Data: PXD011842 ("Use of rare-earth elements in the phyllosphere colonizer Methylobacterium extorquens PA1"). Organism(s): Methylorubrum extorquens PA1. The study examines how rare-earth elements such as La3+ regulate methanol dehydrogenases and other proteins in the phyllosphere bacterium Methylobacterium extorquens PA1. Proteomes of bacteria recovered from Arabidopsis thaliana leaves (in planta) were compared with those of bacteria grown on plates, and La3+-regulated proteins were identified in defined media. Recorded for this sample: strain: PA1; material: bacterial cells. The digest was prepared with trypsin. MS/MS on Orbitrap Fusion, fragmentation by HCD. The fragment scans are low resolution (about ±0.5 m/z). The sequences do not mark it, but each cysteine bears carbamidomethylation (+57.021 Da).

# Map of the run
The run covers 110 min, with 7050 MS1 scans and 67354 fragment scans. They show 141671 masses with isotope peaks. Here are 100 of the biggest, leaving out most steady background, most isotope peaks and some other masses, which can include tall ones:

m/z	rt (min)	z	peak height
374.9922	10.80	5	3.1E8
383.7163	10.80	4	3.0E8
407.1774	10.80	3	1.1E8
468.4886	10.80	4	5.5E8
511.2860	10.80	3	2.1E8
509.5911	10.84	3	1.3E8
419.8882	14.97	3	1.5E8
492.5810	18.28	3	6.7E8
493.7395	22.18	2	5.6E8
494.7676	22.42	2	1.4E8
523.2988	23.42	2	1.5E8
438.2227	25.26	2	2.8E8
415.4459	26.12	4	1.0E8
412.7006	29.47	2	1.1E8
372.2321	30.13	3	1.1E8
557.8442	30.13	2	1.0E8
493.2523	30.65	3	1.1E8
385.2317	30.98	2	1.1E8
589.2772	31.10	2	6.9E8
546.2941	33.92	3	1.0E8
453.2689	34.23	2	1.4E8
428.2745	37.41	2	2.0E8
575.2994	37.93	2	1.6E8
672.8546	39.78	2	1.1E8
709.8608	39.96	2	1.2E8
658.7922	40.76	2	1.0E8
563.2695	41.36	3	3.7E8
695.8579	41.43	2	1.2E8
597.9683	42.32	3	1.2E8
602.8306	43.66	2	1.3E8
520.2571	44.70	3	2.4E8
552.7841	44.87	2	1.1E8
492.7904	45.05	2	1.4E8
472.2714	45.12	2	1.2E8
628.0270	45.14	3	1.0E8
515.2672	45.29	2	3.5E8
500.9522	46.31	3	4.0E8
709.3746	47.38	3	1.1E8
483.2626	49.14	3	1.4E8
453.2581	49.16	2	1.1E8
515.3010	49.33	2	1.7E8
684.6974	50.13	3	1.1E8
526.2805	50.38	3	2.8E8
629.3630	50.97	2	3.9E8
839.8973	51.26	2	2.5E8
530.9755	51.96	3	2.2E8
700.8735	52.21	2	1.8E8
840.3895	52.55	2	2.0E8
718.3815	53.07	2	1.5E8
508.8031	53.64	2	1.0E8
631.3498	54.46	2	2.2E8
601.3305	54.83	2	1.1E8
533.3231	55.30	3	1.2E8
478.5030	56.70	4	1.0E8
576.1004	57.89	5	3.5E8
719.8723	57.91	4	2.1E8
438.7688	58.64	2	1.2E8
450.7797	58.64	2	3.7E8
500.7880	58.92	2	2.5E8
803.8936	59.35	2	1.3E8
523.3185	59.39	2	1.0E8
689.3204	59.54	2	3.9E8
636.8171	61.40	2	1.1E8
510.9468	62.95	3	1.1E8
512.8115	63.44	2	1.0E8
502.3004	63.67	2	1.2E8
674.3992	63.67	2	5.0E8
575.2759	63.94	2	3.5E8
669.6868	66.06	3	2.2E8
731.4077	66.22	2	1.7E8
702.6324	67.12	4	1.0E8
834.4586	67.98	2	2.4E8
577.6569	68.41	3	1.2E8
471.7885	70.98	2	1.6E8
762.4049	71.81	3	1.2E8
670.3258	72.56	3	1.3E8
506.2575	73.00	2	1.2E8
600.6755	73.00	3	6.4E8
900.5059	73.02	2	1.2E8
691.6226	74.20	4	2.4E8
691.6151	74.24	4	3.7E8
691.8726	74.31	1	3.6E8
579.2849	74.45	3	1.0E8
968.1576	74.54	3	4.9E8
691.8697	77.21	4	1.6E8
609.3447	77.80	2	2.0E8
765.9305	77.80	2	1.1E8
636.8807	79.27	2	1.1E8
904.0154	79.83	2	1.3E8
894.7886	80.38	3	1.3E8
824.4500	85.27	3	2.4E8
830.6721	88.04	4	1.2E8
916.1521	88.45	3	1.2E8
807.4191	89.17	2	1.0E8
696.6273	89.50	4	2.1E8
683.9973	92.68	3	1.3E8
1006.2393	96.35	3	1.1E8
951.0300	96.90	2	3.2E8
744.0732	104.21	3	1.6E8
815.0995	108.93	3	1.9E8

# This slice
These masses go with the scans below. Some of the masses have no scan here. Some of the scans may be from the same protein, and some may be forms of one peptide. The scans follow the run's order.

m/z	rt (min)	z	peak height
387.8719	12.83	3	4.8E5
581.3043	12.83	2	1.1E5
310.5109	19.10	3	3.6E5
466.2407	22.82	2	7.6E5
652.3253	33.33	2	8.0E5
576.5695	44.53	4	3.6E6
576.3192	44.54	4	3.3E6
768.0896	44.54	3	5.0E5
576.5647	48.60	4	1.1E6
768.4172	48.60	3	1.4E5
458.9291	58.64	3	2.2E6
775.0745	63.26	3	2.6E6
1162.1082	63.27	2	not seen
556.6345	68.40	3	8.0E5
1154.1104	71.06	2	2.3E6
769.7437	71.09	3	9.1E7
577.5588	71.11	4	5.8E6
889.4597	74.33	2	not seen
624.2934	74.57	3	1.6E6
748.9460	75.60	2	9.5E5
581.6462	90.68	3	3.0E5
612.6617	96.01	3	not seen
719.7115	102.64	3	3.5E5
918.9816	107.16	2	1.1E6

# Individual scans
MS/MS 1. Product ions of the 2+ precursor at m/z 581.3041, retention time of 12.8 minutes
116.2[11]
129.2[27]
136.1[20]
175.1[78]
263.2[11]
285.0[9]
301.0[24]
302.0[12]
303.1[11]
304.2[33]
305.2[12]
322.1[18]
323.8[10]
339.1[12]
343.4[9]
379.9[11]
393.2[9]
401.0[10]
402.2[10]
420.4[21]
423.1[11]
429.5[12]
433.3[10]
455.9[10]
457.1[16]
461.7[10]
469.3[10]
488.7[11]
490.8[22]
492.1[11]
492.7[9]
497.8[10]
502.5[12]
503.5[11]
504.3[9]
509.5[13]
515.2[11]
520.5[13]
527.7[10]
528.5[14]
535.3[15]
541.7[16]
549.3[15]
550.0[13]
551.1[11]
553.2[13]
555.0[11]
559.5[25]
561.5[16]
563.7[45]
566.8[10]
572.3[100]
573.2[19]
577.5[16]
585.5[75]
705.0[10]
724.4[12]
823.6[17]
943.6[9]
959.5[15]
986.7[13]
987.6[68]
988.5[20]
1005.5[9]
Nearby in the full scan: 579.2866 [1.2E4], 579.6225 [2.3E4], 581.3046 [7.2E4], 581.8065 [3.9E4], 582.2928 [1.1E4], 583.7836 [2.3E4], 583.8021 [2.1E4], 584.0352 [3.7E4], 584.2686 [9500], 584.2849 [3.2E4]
Top hit: GTYVRPSPER [very strong, 99%]
Peak labels: 175.1 = y1, 304.2 = y2, 585.5 = y5, 502.5 = y8^2+, 322.1 = b3, 577.5 = b5, 987.6 = b9, 724.4 = y6-17, 393.2 = a4, 572.3 = parent-18^2+, 136.1 = immonium Y, 988.5 = b9 isotope

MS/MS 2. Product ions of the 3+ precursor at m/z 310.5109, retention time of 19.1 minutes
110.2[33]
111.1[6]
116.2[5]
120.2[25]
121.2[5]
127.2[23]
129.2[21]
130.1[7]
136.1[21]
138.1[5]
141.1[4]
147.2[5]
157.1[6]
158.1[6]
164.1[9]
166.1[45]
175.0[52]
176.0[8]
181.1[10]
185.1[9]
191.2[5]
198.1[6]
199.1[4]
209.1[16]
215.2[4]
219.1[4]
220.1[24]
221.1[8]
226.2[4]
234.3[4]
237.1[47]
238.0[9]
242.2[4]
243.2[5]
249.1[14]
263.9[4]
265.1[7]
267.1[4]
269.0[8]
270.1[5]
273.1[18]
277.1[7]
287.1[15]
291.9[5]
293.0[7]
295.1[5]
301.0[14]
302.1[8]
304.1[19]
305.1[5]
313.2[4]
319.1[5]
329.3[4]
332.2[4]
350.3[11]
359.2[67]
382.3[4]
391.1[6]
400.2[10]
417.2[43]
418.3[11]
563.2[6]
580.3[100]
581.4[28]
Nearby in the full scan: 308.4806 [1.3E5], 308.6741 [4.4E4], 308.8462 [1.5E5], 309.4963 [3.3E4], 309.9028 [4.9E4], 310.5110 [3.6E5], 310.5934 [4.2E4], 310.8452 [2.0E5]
Top hit: LVHYIER [strong, 95%]
Peak labels: 175.0 = y1, 304.1 = y2, 417.2 = y3, 209.1 = y3^2+, 580.3 = y4, 359.2 = y5^2+, 273.1 = y6^3+, 287.1 = y2-17, 332.2 = b3-18, 185.1 = a2, 350.3 = b3 or y5-18^2+, 110.2 = immonium H, 136.1 = immonium Y, 418.3 = y3 isotope, 581.4 = y4 isotope

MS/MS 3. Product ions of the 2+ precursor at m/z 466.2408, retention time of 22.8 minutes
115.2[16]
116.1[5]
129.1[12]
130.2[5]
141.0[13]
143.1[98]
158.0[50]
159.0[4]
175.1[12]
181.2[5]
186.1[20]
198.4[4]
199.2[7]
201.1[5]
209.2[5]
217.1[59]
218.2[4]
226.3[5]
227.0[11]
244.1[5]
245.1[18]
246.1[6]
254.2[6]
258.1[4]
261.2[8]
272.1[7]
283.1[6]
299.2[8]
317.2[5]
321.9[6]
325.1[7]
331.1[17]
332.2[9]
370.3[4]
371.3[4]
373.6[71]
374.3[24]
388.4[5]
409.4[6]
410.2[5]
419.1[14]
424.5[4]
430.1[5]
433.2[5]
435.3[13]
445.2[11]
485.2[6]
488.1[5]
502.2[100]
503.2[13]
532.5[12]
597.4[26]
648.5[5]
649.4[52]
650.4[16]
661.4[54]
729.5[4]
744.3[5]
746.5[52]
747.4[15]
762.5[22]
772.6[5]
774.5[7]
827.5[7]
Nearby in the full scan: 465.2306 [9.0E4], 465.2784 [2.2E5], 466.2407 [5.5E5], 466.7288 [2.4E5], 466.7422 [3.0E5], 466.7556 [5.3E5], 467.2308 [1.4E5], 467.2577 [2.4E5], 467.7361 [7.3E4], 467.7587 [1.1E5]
Top hit: NAPFGGAAAR [very strong, 99%]
Peak labels: 175.1 = y1, 317.2 = y3, 388.4 = y4, 445.2 = y5, 502.2 = y6, 649.4 = y7, 746.5 = y8, 373.6 = y8^2+, 186.1 = b2, 283.1 = b3, 430.1 = b4, 299.2 = y3-18, 370.3 = y4-18, 485.2 = y6-17, 158.0 = a2, 503.2 = y6 isotope, 650.4 = y7 isotope, 747.4 = y8 isotope

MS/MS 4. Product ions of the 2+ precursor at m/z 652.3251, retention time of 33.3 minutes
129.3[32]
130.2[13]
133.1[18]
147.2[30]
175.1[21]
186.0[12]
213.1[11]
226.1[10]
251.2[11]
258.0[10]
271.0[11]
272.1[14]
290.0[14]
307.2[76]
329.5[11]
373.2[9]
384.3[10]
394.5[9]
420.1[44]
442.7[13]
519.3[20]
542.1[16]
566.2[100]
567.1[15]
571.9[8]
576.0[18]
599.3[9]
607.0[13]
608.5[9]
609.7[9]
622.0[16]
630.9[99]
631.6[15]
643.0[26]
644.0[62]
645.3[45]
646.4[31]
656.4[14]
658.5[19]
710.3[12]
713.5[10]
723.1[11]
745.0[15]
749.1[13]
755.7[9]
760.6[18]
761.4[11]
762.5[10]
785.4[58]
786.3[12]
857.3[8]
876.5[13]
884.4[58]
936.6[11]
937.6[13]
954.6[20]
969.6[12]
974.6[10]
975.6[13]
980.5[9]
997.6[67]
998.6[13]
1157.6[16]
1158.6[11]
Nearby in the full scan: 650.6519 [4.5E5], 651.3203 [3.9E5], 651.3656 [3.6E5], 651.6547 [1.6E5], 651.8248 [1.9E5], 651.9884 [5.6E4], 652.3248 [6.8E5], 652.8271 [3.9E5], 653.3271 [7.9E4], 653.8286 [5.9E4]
Top hit: (carb)-ERNVGGEVLCK [weak, 55%]
Peak labels: 147.2 = y1, 307.2 = y2, 420.1 = y3, 519.3 = y4, 762.5 = y7, 975.6 = y9, 566.2 = y10^2+, 599.3 = b5, 656.4 = b6, 785.4 = b7, 884.4 = b8, 997.6 = b9, 1157.6 = b10, 129.3 = y1-18, 980.5 = b9-17, 969.6 = a9, 786.3 = b7 isotope, 998.6 = b9 isotope, 1158.6 = b10 isotope

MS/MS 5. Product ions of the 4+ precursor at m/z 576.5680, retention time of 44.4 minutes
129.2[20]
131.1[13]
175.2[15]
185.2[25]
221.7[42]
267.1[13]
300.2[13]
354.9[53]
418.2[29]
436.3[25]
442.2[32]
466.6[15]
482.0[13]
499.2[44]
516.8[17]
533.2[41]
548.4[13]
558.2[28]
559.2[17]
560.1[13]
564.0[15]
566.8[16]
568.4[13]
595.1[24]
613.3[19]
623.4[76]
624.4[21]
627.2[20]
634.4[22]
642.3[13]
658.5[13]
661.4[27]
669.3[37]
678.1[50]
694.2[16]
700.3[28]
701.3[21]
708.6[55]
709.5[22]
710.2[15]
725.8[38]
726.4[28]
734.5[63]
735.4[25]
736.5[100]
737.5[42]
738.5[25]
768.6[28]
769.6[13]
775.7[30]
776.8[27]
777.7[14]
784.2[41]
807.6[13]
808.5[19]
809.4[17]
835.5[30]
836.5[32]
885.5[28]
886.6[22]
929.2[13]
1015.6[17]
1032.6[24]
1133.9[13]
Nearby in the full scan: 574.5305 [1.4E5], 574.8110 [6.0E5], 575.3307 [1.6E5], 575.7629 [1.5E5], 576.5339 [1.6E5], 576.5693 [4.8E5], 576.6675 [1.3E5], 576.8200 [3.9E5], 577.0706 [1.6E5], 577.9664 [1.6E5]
Top hit: VVRPGGGIVLANHFGQSNGPVAR picked at isotope +1 [strong, 85%]
Peak labels: 175.2 = y1, 442.2 = y4, 221.7 = y4^2+, 499.2 = y5, 613.3 = y6, 700.3 = y7, 885.5 = y9, 1032.6 = y10, 516.8 = y10^2+, 642.3 = y12^2+, 678.1 = y13^2+, 734.5 = y14^2+, 784.2 = y15^2+, 623.4 = b7, 736.5 = b8, 835.5 = b9, 710.2 = b22^3+, 836.5 = b17-18^2+, 624.4 = b7 isotope, 737.5 = b8 isotope

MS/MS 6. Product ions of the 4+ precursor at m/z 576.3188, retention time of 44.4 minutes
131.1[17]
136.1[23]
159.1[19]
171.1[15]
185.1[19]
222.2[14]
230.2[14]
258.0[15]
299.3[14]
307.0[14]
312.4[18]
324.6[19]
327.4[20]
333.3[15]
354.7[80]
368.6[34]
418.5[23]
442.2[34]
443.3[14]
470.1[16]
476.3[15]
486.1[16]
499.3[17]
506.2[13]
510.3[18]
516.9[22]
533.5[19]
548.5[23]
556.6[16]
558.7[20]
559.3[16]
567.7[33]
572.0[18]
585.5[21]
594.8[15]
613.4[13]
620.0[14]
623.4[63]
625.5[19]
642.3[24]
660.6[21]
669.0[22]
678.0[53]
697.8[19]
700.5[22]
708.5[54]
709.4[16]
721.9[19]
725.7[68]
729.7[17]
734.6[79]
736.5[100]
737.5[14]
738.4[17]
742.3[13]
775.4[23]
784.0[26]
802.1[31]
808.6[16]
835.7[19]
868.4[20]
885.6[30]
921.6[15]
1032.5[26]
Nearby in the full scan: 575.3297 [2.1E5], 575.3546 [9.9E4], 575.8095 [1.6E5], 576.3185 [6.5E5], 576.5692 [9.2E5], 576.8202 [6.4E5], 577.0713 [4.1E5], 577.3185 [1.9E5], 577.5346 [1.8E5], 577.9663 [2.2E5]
Top hit: VVRPGGGIVLANHFGQSNGPVAR [very strong, 99%]
Peak labels: 442.2 = y4, 499.3 = y5, 613.4 = y6, 885.6 = y9, 1032.5 = y10, 585.5 = y11^2+, 642.3 = y12^2+, 678.0 = y13^2+, 734.6 = y14^2+, 784.0 = y15^2+, 623.4 = b7, 312.4 = b7^2+, 736.5 = b8, 368.6 = b8^2+, 835.7 = b9, 510.3 = b11^2+, 567.7 = b12^2+, 738.4 = b15^2+, 802.1 = b16^2+, 171.1 = a2, 700.5 = y7 or b14-18^2+, 572.0 = parent-18^4+, 443.3 = y4 isotope, 737.5 = b8 isotope

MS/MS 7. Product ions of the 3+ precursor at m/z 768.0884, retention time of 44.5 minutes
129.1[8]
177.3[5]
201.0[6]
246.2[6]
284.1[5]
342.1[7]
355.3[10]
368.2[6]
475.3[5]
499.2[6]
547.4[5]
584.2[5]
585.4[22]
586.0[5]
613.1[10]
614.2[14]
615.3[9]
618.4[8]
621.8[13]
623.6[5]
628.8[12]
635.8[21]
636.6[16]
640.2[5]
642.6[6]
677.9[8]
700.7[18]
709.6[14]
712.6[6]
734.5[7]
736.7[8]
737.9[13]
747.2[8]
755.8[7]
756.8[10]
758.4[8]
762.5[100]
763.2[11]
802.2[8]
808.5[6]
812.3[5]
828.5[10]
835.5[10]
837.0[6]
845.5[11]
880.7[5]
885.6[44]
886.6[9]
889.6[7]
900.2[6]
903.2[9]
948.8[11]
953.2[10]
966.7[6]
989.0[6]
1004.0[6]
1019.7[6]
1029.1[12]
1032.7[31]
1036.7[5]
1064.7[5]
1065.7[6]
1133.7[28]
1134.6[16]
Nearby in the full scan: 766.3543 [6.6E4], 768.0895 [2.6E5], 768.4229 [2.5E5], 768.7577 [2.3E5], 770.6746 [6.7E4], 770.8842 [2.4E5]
The same neutral mass as scan 6, at another charge and at about the same time. Recurring here: that scan's b15^2+, b16^2+, y9, y10, y11^2+, y12^2+, y13^2+ and y14^2+.
Top hit: VVRPGGGIVLANHFGQSNGPVAR [very strong, 99%]
Peak labels: 246.2 = y2, 828.5 = y8, 885.6 = y9, 1032.7 = y10, 585.4 = y11^2+, 642.6 = y12^2+, 677.9 = y13^2+, 734.5 = y14^2+, 355.3 = b3, 623.6 = b7, 736.7 = b8, 835.5 = b9, 948.8 = b10, 1019.7 = b11, 1133.7 = b12, 635.8 = b13^2+, 709.6 = b14^2+, 737.9 = b15^2+, 802.2 = b16^2+, 845.5 = b17^2+, 1029.1 = b21^2+, 1064.7 = b22^2+, 700.7 = b14-18^2+ or y7, 762.5 = parent-18^3+, 886.6 = y9 isotope, 1134.6 = b12 isotope

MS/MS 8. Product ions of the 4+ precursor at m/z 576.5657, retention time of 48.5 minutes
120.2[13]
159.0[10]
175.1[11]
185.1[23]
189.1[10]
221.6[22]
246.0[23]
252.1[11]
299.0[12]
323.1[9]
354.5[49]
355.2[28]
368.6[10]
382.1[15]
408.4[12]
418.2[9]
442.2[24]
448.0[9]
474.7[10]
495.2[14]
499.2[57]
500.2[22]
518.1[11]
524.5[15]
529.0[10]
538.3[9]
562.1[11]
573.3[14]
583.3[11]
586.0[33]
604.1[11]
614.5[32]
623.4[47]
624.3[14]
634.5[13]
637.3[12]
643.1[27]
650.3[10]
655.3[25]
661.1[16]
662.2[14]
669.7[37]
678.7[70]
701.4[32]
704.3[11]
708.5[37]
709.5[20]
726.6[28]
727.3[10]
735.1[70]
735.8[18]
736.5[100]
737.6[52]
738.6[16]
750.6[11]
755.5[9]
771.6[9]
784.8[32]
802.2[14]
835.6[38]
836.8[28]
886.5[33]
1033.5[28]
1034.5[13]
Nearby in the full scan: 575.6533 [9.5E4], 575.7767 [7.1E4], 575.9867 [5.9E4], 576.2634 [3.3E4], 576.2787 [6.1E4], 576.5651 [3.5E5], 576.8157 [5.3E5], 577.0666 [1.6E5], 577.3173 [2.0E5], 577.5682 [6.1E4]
Compared with scan 6, the neutral mass is about 0.99 Da heavier. The peaks in common include that scan's b7, b8, b9, b16^2+, y4, y5 and y14^2+.
Top hit: VVRPGGGIVLANHFGQSN(deam)GPVAR [very strong, 98%]
Peak labels: 175.1 = y1, 442.2 = y4, 499.2 = y5, 614.5 = y6, 701.4 = y7, 886.5 = y9, 1033.5 = y10, 586.0 = y11^2+, 643.1 = y12^2+, 678.7 = y13^2+, 735.1 = y14^2+, 784.8 = y15^2+, 735.8 = y22^3+, 355.2 = b3, 623.4 = b7, 736.5 = b8, 835.6 = b9, 802.2 = b16^2+, 708.5 = a8, 120.2 = immonium F, 500.2 = y5 isotope, 624.3 = b7 isotope, 737.6 = b8 isotope, 1034.5 = y10 isotope

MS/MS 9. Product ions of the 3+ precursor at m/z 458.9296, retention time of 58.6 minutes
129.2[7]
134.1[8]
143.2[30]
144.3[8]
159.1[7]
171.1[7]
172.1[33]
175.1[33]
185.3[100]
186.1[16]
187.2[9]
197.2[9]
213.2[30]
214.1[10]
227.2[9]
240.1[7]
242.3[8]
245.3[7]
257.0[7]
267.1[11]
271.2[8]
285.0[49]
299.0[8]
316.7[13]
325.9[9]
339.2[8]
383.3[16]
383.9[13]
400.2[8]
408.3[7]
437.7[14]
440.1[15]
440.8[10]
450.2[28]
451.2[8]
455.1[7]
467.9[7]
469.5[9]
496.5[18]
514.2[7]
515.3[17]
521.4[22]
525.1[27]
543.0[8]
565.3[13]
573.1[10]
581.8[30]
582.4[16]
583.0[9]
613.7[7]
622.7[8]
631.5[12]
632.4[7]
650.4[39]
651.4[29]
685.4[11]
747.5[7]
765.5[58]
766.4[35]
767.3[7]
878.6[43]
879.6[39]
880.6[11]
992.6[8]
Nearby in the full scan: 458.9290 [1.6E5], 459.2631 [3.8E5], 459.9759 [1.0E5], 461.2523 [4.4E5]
Top hit: IVNGLLDEAFKR [very strong, 99%]
Peak labels: 175.1 = y1, 450.2 = y3, 521.4 = y4, 650.4 = y5, 765.5 = y6, 383.3 = y6^2+, 878.6 = y7, 440.1 = y7^2+, 496.5 = y8^2+, 525.1 = y9^2+, 581.8 = y10^2+, 631.5 = y11^2+, 213.2 = b2, 747.5 = y6-18, 185.3 = a2, 451.2 = y3 isotope, 766.4 = y6 isotope

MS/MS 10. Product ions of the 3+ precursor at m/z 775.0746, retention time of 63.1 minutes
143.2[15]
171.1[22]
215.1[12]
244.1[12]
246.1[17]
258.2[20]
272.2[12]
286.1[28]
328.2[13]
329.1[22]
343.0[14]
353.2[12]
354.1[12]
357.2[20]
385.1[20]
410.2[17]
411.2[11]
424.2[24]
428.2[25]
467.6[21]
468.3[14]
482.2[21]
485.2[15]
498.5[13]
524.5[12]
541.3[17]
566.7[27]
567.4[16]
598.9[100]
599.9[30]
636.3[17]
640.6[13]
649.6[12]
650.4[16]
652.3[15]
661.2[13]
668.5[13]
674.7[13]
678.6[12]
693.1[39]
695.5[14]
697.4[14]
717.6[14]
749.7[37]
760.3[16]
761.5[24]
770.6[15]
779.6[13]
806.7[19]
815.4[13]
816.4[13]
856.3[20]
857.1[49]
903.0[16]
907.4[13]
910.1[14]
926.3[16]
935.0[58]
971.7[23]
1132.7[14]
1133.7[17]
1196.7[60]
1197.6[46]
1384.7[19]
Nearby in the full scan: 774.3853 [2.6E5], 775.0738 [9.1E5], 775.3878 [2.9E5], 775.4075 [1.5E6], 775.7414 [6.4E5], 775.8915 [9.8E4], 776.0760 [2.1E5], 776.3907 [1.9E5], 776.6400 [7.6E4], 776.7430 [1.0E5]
Top hit: VADGLGVTIISTPQGVM(ox)ADHVAR [very strong, 99%]
Peak labels: 246.1 = y2, 482.2 = y4, 815.4 = y7, 1196.7 = y11, 598.9 = y11^2+, 649.6 = y12^2+, 1384.7 = y13, 693.1 = y13^2+, 749.7 = y14^2+, 856.3 = y16^2+, 935.0 = y18^2+, 661.2 = y19^3+, 171.1 = b2, 286.1 = b3, 328.2 = y3-17, 143.2 = a2, 258.2 = a3, 428.2 = a5, 485.2 = a6, 1197.6 = y11 isotope

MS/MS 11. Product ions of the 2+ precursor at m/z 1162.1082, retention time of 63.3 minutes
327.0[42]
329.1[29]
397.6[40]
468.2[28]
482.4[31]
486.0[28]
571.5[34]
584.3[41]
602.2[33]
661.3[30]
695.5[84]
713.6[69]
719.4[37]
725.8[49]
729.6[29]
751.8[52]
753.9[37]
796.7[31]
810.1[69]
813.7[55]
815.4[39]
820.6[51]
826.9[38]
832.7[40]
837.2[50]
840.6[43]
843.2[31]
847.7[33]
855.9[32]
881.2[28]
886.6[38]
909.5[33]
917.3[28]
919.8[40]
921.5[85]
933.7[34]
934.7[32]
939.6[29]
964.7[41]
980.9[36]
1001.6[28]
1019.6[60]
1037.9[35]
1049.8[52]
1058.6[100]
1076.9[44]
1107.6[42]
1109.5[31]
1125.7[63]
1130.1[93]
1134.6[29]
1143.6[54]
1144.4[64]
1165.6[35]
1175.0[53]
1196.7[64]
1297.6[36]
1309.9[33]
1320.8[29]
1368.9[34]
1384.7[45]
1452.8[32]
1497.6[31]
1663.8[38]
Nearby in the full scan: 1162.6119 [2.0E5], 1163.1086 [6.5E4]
Same neutral mass as scan 10, at another charge and at about the same time. Shared peaks include that scan's y4, y7, y11 and y13.
Top hit: VADGLGVTIISTPQGVM(ox)ADHVAR [strong, 90%]
Peak labels: 482.4 = y4, 815.4 = y7, 1196.7 = y11, 1297.6 = y12, 1384.7 = y13, 1497.6 = y14, 1019.6 = y20^2+, 713.6 = b8, 939.6 = b10, 695.5 = b8-18

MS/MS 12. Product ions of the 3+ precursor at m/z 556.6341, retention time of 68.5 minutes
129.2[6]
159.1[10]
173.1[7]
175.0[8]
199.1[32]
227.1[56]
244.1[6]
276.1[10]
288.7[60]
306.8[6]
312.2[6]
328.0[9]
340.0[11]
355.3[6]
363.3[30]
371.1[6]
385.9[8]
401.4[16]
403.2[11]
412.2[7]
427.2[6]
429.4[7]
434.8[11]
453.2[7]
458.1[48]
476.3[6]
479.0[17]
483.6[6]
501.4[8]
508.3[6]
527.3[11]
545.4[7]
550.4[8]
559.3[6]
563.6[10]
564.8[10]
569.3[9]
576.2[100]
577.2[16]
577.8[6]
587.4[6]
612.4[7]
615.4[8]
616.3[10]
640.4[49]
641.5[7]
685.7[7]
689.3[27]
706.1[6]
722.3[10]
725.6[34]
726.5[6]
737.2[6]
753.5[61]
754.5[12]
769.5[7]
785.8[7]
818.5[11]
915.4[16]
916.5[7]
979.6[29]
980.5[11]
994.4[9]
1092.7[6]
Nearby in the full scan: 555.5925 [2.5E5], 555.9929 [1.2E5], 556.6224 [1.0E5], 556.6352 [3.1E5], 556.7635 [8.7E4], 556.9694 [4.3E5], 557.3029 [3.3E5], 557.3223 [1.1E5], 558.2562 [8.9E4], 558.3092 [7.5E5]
Top hit: AALRDLIPELPCGSR [very strong, 99%]
Peak labels: 175.0 = y1, 576.2 = y5, 288.7 = y5^2+, 689.3 = y6, 818.5 = y7, 915.4 = y8, 458.1 = y8^2+, 412.2 = b4, 527.3 = b5, 640.4 = b6, 753.5 = b7, 979.6 = b9, 1092.7 = b10, 244.1 = y2-18, 559.3 = y5-17, 612.4 = a6, 577.2 = y5 isotope, 641.5 = b6 isotope, 754.5 = b7 isotope, 916.5 = y8 isotope, 980.5 = b9 isotope

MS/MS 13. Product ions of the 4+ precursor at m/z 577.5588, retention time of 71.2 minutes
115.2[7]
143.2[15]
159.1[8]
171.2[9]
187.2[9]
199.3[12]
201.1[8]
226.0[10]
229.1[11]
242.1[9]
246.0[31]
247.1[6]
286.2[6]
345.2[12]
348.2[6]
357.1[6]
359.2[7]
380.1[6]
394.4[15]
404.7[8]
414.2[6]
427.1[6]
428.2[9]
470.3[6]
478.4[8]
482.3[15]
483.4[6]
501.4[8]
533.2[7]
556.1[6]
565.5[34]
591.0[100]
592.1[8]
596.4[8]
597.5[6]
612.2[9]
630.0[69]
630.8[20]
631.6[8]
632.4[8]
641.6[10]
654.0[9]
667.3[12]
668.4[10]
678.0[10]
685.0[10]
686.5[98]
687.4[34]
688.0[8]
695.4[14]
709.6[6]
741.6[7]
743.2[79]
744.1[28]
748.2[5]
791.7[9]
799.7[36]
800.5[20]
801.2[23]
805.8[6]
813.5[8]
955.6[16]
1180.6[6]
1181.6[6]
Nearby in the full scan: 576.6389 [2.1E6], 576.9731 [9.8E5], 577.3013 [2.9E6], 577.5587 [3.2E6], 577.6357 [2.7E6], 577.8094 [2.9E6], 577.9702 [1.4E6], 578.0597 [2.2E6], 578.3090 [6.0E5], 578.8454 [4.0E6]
Relative to scan 11, the neutral mass is about 16.00 Da lighter. The peaks in common include scan 11's y4. Shifted by that mass: scan 11's y7 to 799.7, y11 to 1180.6.
Top hit: VADGLGVTIISTPQGVMADHVAR [very strong, 99%]
Peak labels: 246.0 = y2, 345.2 = y3, 482.3 = y4, 799.7 = y7, 955.6 = y9, 478.4 = y9^2+, 1180.6 = y11, 591.0 = y11^2+, 394.4 = y11^3+, 641.6 = y12^2+, 685.0 = y13^2+, 741.6 = y14^2+, 171.2 = b2, 286.2 = b3, 632.4 = y12-18^2+, 695.4 = b8-18, 143.2 = a2, 229.1 = y2-17 or b5^2+, 428.2 = y12^3+ or a5, 612.2 = b7 or y18-18^3+, 483.4 = y4 isotope, 1181.6 = y11 isotope

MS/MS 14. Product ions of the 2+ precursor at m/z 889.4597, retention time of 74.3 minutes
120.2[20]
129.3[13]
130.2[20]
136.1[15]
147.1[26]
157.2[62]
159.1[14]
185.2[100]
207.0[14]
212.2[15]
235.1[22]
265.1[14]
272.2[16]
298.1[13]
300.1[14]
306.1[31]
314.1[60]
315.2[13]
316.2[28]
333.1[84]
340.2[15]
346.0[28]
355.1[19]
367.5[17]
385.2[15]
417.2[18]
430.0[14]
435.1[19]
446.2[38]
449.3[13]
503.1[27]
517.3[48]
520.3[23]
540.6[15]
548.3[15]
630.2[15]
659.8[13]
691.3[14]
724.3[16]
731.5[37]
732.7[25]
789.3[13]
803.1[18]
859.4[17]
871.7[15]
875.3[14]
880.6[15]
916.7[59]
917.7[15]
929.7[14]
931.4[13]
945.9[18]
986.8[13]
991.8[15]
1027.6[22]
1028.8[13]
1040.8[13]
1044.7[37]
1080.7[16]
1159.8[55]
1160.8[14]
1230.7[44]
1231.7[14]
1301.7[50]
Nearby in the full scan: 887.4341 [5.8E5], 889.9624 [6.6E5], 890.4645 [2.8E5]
Top hit: ALEYAADQGQTLALWK [very strong, 99%]
Peak labels: 147.1 = y1, 333.1 = y2, 446.2 = y3, 517.3 = y4, 630.2 = y5, 731.5 = y6, 859.4 = y7, 916.7 = y8, 1044.7 = y9, 1159.8 = y10, 1230.7 = y11, 1301.7 = y12, 185.2 = b2, 314.1 = b3, 548.3 = b5, 129.3 = y1-18, 130.2 = y1-17, 316.2 = y2-17, 1027.6 = y9-17, 157.2 = a2, 449.3 = a4, 520.3 = a5, 880.6 = parent-18^2+, 136.1 = immonium Y, 159.1 = immonium W, 917.7 = y8 isotope, 1160.8 = y10 isotope, 1231.7 = y11 isotope

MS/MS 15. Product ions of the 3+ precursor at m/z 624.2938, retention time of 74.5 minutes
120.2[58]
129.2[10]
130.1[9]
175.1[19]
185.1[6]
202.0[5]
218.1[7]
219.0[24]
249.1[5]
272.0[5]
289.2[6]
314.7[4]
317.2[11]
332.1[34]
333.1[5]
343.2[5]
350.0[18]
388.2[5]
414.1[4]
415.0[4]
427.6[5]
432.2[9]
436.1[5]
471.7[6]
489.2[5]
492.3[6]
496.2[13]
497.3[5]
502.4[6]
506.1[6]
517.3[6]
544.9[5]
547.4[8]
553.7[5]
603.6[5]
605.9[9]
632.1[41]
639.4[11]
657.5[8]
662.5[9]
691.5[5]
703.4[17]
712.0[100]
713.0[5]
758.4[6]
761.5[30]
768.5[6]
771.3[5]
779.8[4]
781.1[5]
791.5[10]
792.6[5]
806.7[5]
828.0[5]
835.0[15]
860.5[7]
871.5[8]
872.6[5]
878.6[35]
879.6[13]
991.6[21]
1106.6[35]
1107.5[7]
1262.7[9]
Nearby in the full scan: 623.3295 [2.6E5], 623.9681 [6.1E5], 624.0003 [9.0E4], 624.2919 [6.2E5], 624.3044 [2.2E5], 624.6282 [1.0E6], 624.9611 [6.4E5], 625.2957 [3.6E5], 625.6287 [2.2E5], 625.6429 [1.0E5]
Top hit: DSFVCGVDLSEDMLKR [very strong, 99%]
Peak labels: 547.4 = y4, 662.5 = y5, 791.5 = y6, 991.6 = y8, 496.2 = y8^2+, 1106.6 = y9, 603.6 = y10^2+, 1262.7 = y11, 632.1 = y11^2+, 712.0 = y12^2+, 761.5 = y13^2+, 835.0 = y14^2+, 350.0 = b3, 860.5 = y7-18, 185.1 = b2-18, 175.1 = y1 or a2, 332.1 = b3-18 or y5^2+, 878.6 = y7 or y15^2+, 120.2 = immonium F, 792.6 = y6 isotope, 1107.5 = y9 isotope

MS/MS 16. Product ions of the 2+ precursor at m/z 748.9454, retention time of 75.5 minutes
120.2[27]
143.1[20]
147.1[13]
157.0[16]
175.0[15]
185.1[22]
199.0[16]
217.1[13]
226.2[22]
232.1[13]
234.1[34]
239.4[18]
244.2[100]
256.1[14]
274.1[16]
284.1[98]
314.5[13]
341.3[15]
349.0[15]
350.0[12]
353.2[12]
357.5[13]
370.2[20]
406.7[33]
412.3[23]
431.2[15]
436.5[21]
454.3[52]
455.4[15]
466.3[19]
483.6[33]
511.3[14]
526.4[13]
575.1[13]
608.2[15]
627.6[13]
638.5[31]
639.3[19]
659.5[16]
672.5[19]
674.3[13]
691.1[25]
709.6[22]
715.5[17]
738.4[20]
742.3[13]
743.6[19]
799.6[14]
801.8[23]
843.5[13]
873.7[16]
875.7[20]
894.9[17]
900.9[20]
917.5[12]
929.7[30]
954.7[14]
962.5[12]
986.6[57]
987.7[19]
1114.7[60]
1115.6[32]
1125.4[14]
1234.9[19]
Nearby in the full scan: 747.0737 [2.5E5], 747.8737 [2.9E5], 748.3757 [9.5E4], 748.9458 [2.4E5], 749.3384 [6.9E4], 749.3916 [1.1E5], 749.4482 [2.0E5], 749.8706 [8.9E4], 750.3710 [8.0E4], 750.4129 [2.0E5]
Top hit: GLIVGAGGYALAPIPK [very strong, 99%]
Peak labels: 147.1 = y1, 244.2 = y2, 357.5 = y3, 454.3 = y4, 638.5 = y6, 709.6 = y7, 929.7 = y9, 986.6 = y10, 1114.7 = y12, 284.1 = b3, 511.3 = b6, 226.2 = y2-18, 954.7 = b11-18, 143.1 = a2, 412.3 = a5, 455.4 = y4 isotope, 987.7 = y10 isotope, 1115.6 = y12 isotope

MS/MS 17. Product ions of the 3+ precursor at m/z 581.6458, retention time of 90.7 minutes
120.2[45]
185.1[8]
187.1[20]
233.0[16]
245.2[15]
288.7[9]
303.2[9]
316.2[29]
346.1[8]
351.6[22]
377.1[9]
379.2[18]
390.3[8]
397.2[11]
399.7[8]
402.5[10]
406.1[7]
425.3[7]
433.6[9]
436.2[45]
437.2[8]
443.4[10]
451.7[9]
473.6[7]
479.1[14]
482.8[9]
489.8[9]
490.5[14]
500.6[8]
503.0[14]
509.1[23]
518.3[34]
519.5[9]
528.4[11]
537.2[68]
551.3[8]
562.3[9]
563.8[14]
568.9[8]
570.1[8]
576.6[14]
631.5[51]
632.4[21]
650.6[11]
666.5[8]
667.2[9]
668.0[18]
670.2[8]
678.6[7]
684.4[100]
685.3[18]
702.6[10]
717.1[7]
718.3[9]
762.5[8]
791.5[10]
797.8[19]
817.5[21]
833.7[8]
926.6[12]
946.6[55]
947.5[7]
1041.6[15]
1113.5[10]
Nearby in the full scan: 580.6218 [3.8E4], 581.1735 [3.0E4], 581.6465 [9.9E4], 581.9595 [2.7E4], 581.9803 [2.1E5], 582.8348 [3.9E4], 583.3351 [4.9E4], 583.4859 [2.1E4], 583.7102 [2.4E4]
Top hit: HGLPLIADEIFTGFGR [very strong, 99%]
Peak labels: 379.2 = y3, 436.2 = y4, 537.2 = y5, 684.4 = y6, 926.6 = y8, 1041.6 = y9, 670.2 = y12^2+, 718.3 = y13^2+, 518.3 = b5, 631.5 = b6, 316.2 = b6^2+, 702.6 = b7, 817.5 = b8, 946.6 = b9, 120.2 = immonium F, 437.2 = y4 isotope, 519.5 = b5 isotope, 632.4 = b6 isotope, 685.3 = y6 isotope, 947.5 = b9 isotope

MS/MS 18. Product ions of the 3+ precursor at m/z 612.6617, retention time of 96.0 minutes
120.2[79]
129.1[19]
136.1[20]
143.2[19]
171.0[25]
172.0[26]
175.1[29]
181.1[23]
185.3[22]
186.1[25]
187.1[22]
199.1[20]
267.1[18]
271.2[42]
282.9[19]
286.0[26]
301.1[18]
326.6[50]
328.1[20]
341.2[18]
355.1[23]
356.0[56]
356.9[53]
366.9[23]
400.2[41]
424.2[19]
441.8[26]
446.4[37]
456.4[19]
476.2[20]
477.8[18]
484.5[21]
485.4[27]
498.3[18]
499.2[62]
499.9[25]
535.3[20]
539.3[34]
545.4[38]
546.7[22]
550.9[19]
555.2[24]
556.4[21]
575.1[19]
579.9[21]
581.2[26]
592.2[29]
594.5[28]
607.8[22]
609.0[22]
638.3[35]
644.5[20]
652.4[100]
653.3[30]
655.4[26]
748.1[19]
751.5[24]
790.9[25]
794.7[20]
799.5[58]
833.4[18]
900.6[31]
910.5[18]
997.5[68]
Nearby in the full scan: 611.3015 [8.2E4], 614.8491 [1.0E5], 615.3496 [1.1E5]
Top hit: NGVEVVGLAPTFPGGFFK [very strong, 99%]
Peak labels: 498.3 = y4, 555.2 = y5, 652.4 = y6, 799.5 = y7, 900.6 = y8, 997.5 = y9, 833.4 = y16^2+, 172.0 = b2, 271.2 = b3, 400.2 = b4, 655.4 = b7, 129.1 = y1-18, 499.2 = b5 or y9^2+, 120.2 = immonium F, 653.3 = y6 isotope

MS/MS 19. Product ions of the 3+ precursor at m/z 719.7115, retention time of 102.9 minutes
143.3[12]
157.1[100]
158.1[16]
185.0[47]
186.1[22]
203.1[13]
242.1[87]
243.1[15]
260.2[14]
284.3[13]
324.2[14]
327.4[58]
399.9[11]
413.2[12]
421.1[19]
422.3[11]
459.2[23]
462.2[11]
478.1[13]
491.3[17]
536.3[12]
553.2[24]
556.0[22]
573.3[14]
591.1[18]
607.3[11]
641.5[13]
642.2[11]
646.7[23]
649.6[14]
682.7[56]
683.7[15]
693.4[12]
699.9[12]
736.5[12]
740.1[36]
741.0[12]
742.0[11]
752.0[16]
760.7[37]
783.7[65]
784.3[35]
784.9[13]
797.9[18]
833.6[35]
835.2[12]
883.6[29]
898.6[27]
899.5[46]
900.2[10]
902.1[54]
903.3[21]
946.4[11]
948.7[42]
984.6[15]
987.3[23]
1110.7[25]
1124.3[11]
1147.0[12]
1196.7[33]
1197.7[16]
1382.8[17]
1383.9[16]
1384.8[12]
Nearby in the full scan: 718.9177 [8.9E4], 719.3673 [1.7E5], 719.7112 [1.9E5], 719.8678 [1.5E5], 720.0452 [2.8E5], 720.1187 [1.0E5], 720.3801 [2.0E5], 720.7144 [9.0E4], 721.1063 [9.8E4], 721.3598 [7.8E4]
Top hit: ALGLPWHWSPEFYAELLK [very strong, 99%]
Peak labels: 260.2 = y2, 736.5 = y6, 883.6 = y7, 1196.7 = y10, 1382.8 = y11, 760.7 = y12^2+, 902.1 = y14^2+, 987.3 = y16^2+, 185.0 = b2, 242.1 = b3, 157.1 = a2, 573.3 = y5 or b10^2+, 1197.7 = y10 isotope, 1383.9 = y11 isotope

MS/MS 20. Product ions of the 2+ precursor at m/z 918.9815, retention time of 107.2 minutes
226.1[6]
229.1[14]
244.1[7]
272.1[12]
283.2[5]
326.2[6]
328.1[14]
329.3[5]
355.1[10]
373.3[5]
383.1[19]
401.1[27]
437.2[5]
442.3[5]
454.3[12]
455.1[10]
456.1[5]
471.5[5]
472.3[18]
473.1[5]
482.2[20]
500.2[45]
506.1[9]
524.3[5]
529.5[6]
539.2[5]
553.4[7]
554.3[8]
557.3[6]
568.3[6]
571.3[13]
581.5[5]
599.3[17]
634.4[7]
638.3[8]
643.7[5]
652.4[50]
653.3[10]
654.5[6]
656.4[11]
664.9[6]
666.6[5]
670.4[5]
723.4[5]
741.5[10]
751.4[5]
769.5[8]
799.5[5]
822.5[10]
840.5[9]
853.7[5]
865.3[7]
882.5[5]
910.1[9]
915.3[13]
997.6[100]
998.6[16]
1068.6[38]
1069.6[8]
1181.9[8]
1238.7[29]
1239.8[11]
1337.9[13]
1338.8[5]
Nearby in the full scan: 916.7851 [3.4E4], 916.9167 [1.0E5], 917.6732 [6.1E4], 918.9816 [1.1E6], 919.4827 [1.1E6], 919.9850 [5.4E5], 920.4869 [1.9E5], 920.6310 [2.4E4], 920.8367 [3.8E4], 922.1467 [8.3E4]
Relative to scan 18, this peptide measures about 0.99 Da heavier. Recurring here: that scan's y6, y7 and y9.
Top hit: N(deam)GVEVVGLAPTFPGGFFK [very strong, 99%]
Peak labels: 652.4 = y6, 799.5 = y7, 997.6 = y9, 1068.6 = y10, 1238.7 = y12, 1337.9 = y13, 272.1 = b3, 401.1 = b4, 500.2 = b5, 599.3 = b6, 656.4 = b7, 769.5 = b8, 840.5 = b9, 634.4 = y6-18, 882.5 = y8-18, 383.1 = b4-18, 482.2 = b5-18, 638.3 = b7-18, 751.4 = b8-18, 822.5 = b9-18, 244.1 = a3, 373.3 = a4, 472.3 = a5, 571.3 = a6, 741.5 = a8, 910.1 = parent-18^2+, 653.3 = y6 isotope, 998.6 = y9 isotope, 1069.6 = y10 isotope, 1239.8 = y12 isotope, 1338.8 = y13 isotope

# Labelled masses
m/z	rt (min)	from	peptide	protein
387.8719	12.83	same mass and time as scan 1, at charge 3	GTYVRPSPER	Exopolysaccharide biosynthesis protein (A0A1S1NYF2)
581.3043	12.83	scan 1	GTYVRPSPER	Exopolysaccharide biosynthesis protein (A0A1S1NYF2)
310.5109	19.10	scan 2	LVHYIER	HAD-IA family hydrolase (A0AAX3WHA3)
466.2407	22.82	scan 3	NAPFGGAAAR	mxaL
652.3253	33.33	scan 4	(carb)-ERNVGGEVLCK (uncertain)	rpsH, if the peptide is right
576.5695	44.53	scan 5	VVRPGGGIVLANHFGQSNGPVAR picked at isotope +1	SAM-dependent methyltransferase (A0A1S1P4Z0)
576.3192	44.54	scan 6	VVRPGGGIVLANHFGQSNGPVAR	SAM-dependent methyltransferase (A0A1S1P4Z0)
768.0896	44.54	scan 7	VVRPGGGIVLANHFGQSNGPVAR	SAM-dependent methyltransferase (A0A1S1P4Z0)
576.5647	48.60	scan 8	VVRPGGGIVLANHFGQSN(deam)GPVAR	SAM-dependent methyltransferase (A0A1S1P4Z0)
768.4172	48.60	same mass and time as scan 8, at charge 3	VVRPGGGIVLANHFGQSN(deam)GPVAR	SAM-dependent methyltransferase (A0A1S1P4Z0)
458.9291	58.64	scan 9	IVNGLLDEAFKR	BolA-like protein (A0A2N9AP73)
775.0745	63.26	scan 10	VADGLGVTIISTPQGVM(ox)ADHVAR	rpsH
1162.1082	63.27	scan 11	VADGLGVTIISTPQGVM(ox)ADHVAR	rpsH
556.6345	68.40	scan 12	AALRDLIPELPCGSR	mxaL
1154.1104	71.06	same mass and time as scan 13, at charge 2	VADGLGVTIISTPQGVMADHVAR	rpsH
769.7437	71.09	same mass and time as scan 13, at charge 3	VADGLGVTIISTPQGVMADHVAR	rpsH
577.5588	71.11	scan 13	VADGLGVTIISTPQGVMADHVAR	rpsH
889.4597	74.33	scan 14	ALEYAADQGQTLALWK	Exopolysaccharide biosynthesis protein (A0A1S1NYF2)
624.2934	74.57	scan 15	DSFVCGVDLSEDMLKR	SAM-dependent methyltransferase (A0A1S1P4Z0)
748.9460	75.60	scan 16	GLIVGAGGYALAPIPK	mxaL
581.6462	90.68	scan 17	HGLPLIADEIFTGFGR	bioA
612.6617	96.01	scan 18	NGVEVVGLAPTFPGGFFK	SAM-dependent methyltransferase (A0A1S1P4Z0)
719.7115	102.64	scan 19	ALGLPWHWSPEFYAELLK	HAD-IA family hydrolase (A0AAX3WHA3)
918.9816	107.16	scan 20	N(deam)GVEVVGLAPTFPGGFFK	SAM-dependent methyltransferase (A0A1S1P4Z0)

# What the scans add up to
- Scans 1 and 14: 2 peptides of Exopolysaccharide biosynthesis protein (BK022_16795, A0A1S1NYF2, Methylorubrum extorquens). These scans cover residues 84-99 and 158-167 of its 295 residues.
- Scans 2 and 19: 2 peptides of HAD-IA family hydrolase (KEC54_04960, A0AAX3WHA3, Methylorubrum extorquens). These scans cover residues 30-47 and 55-61 of its 253 residues.
- Scans 3, 12 and 16: 3 peptides of MxaL protein (mxaL, Q49141, Methylorubrum extorquens). These scans cover residues 81-95, 188-203 and 242-251 of its 336 residues.
- Scans 5, 6, 7, 8, 15, 18 and 20: 3 peptides of SAM-dependent methyltransferase (BK022_17430, A0A1S1P4Z0, Methylorubrum extorquens). These scans cover residues 70-85, 141-163 and 193-210 of its 218 residues.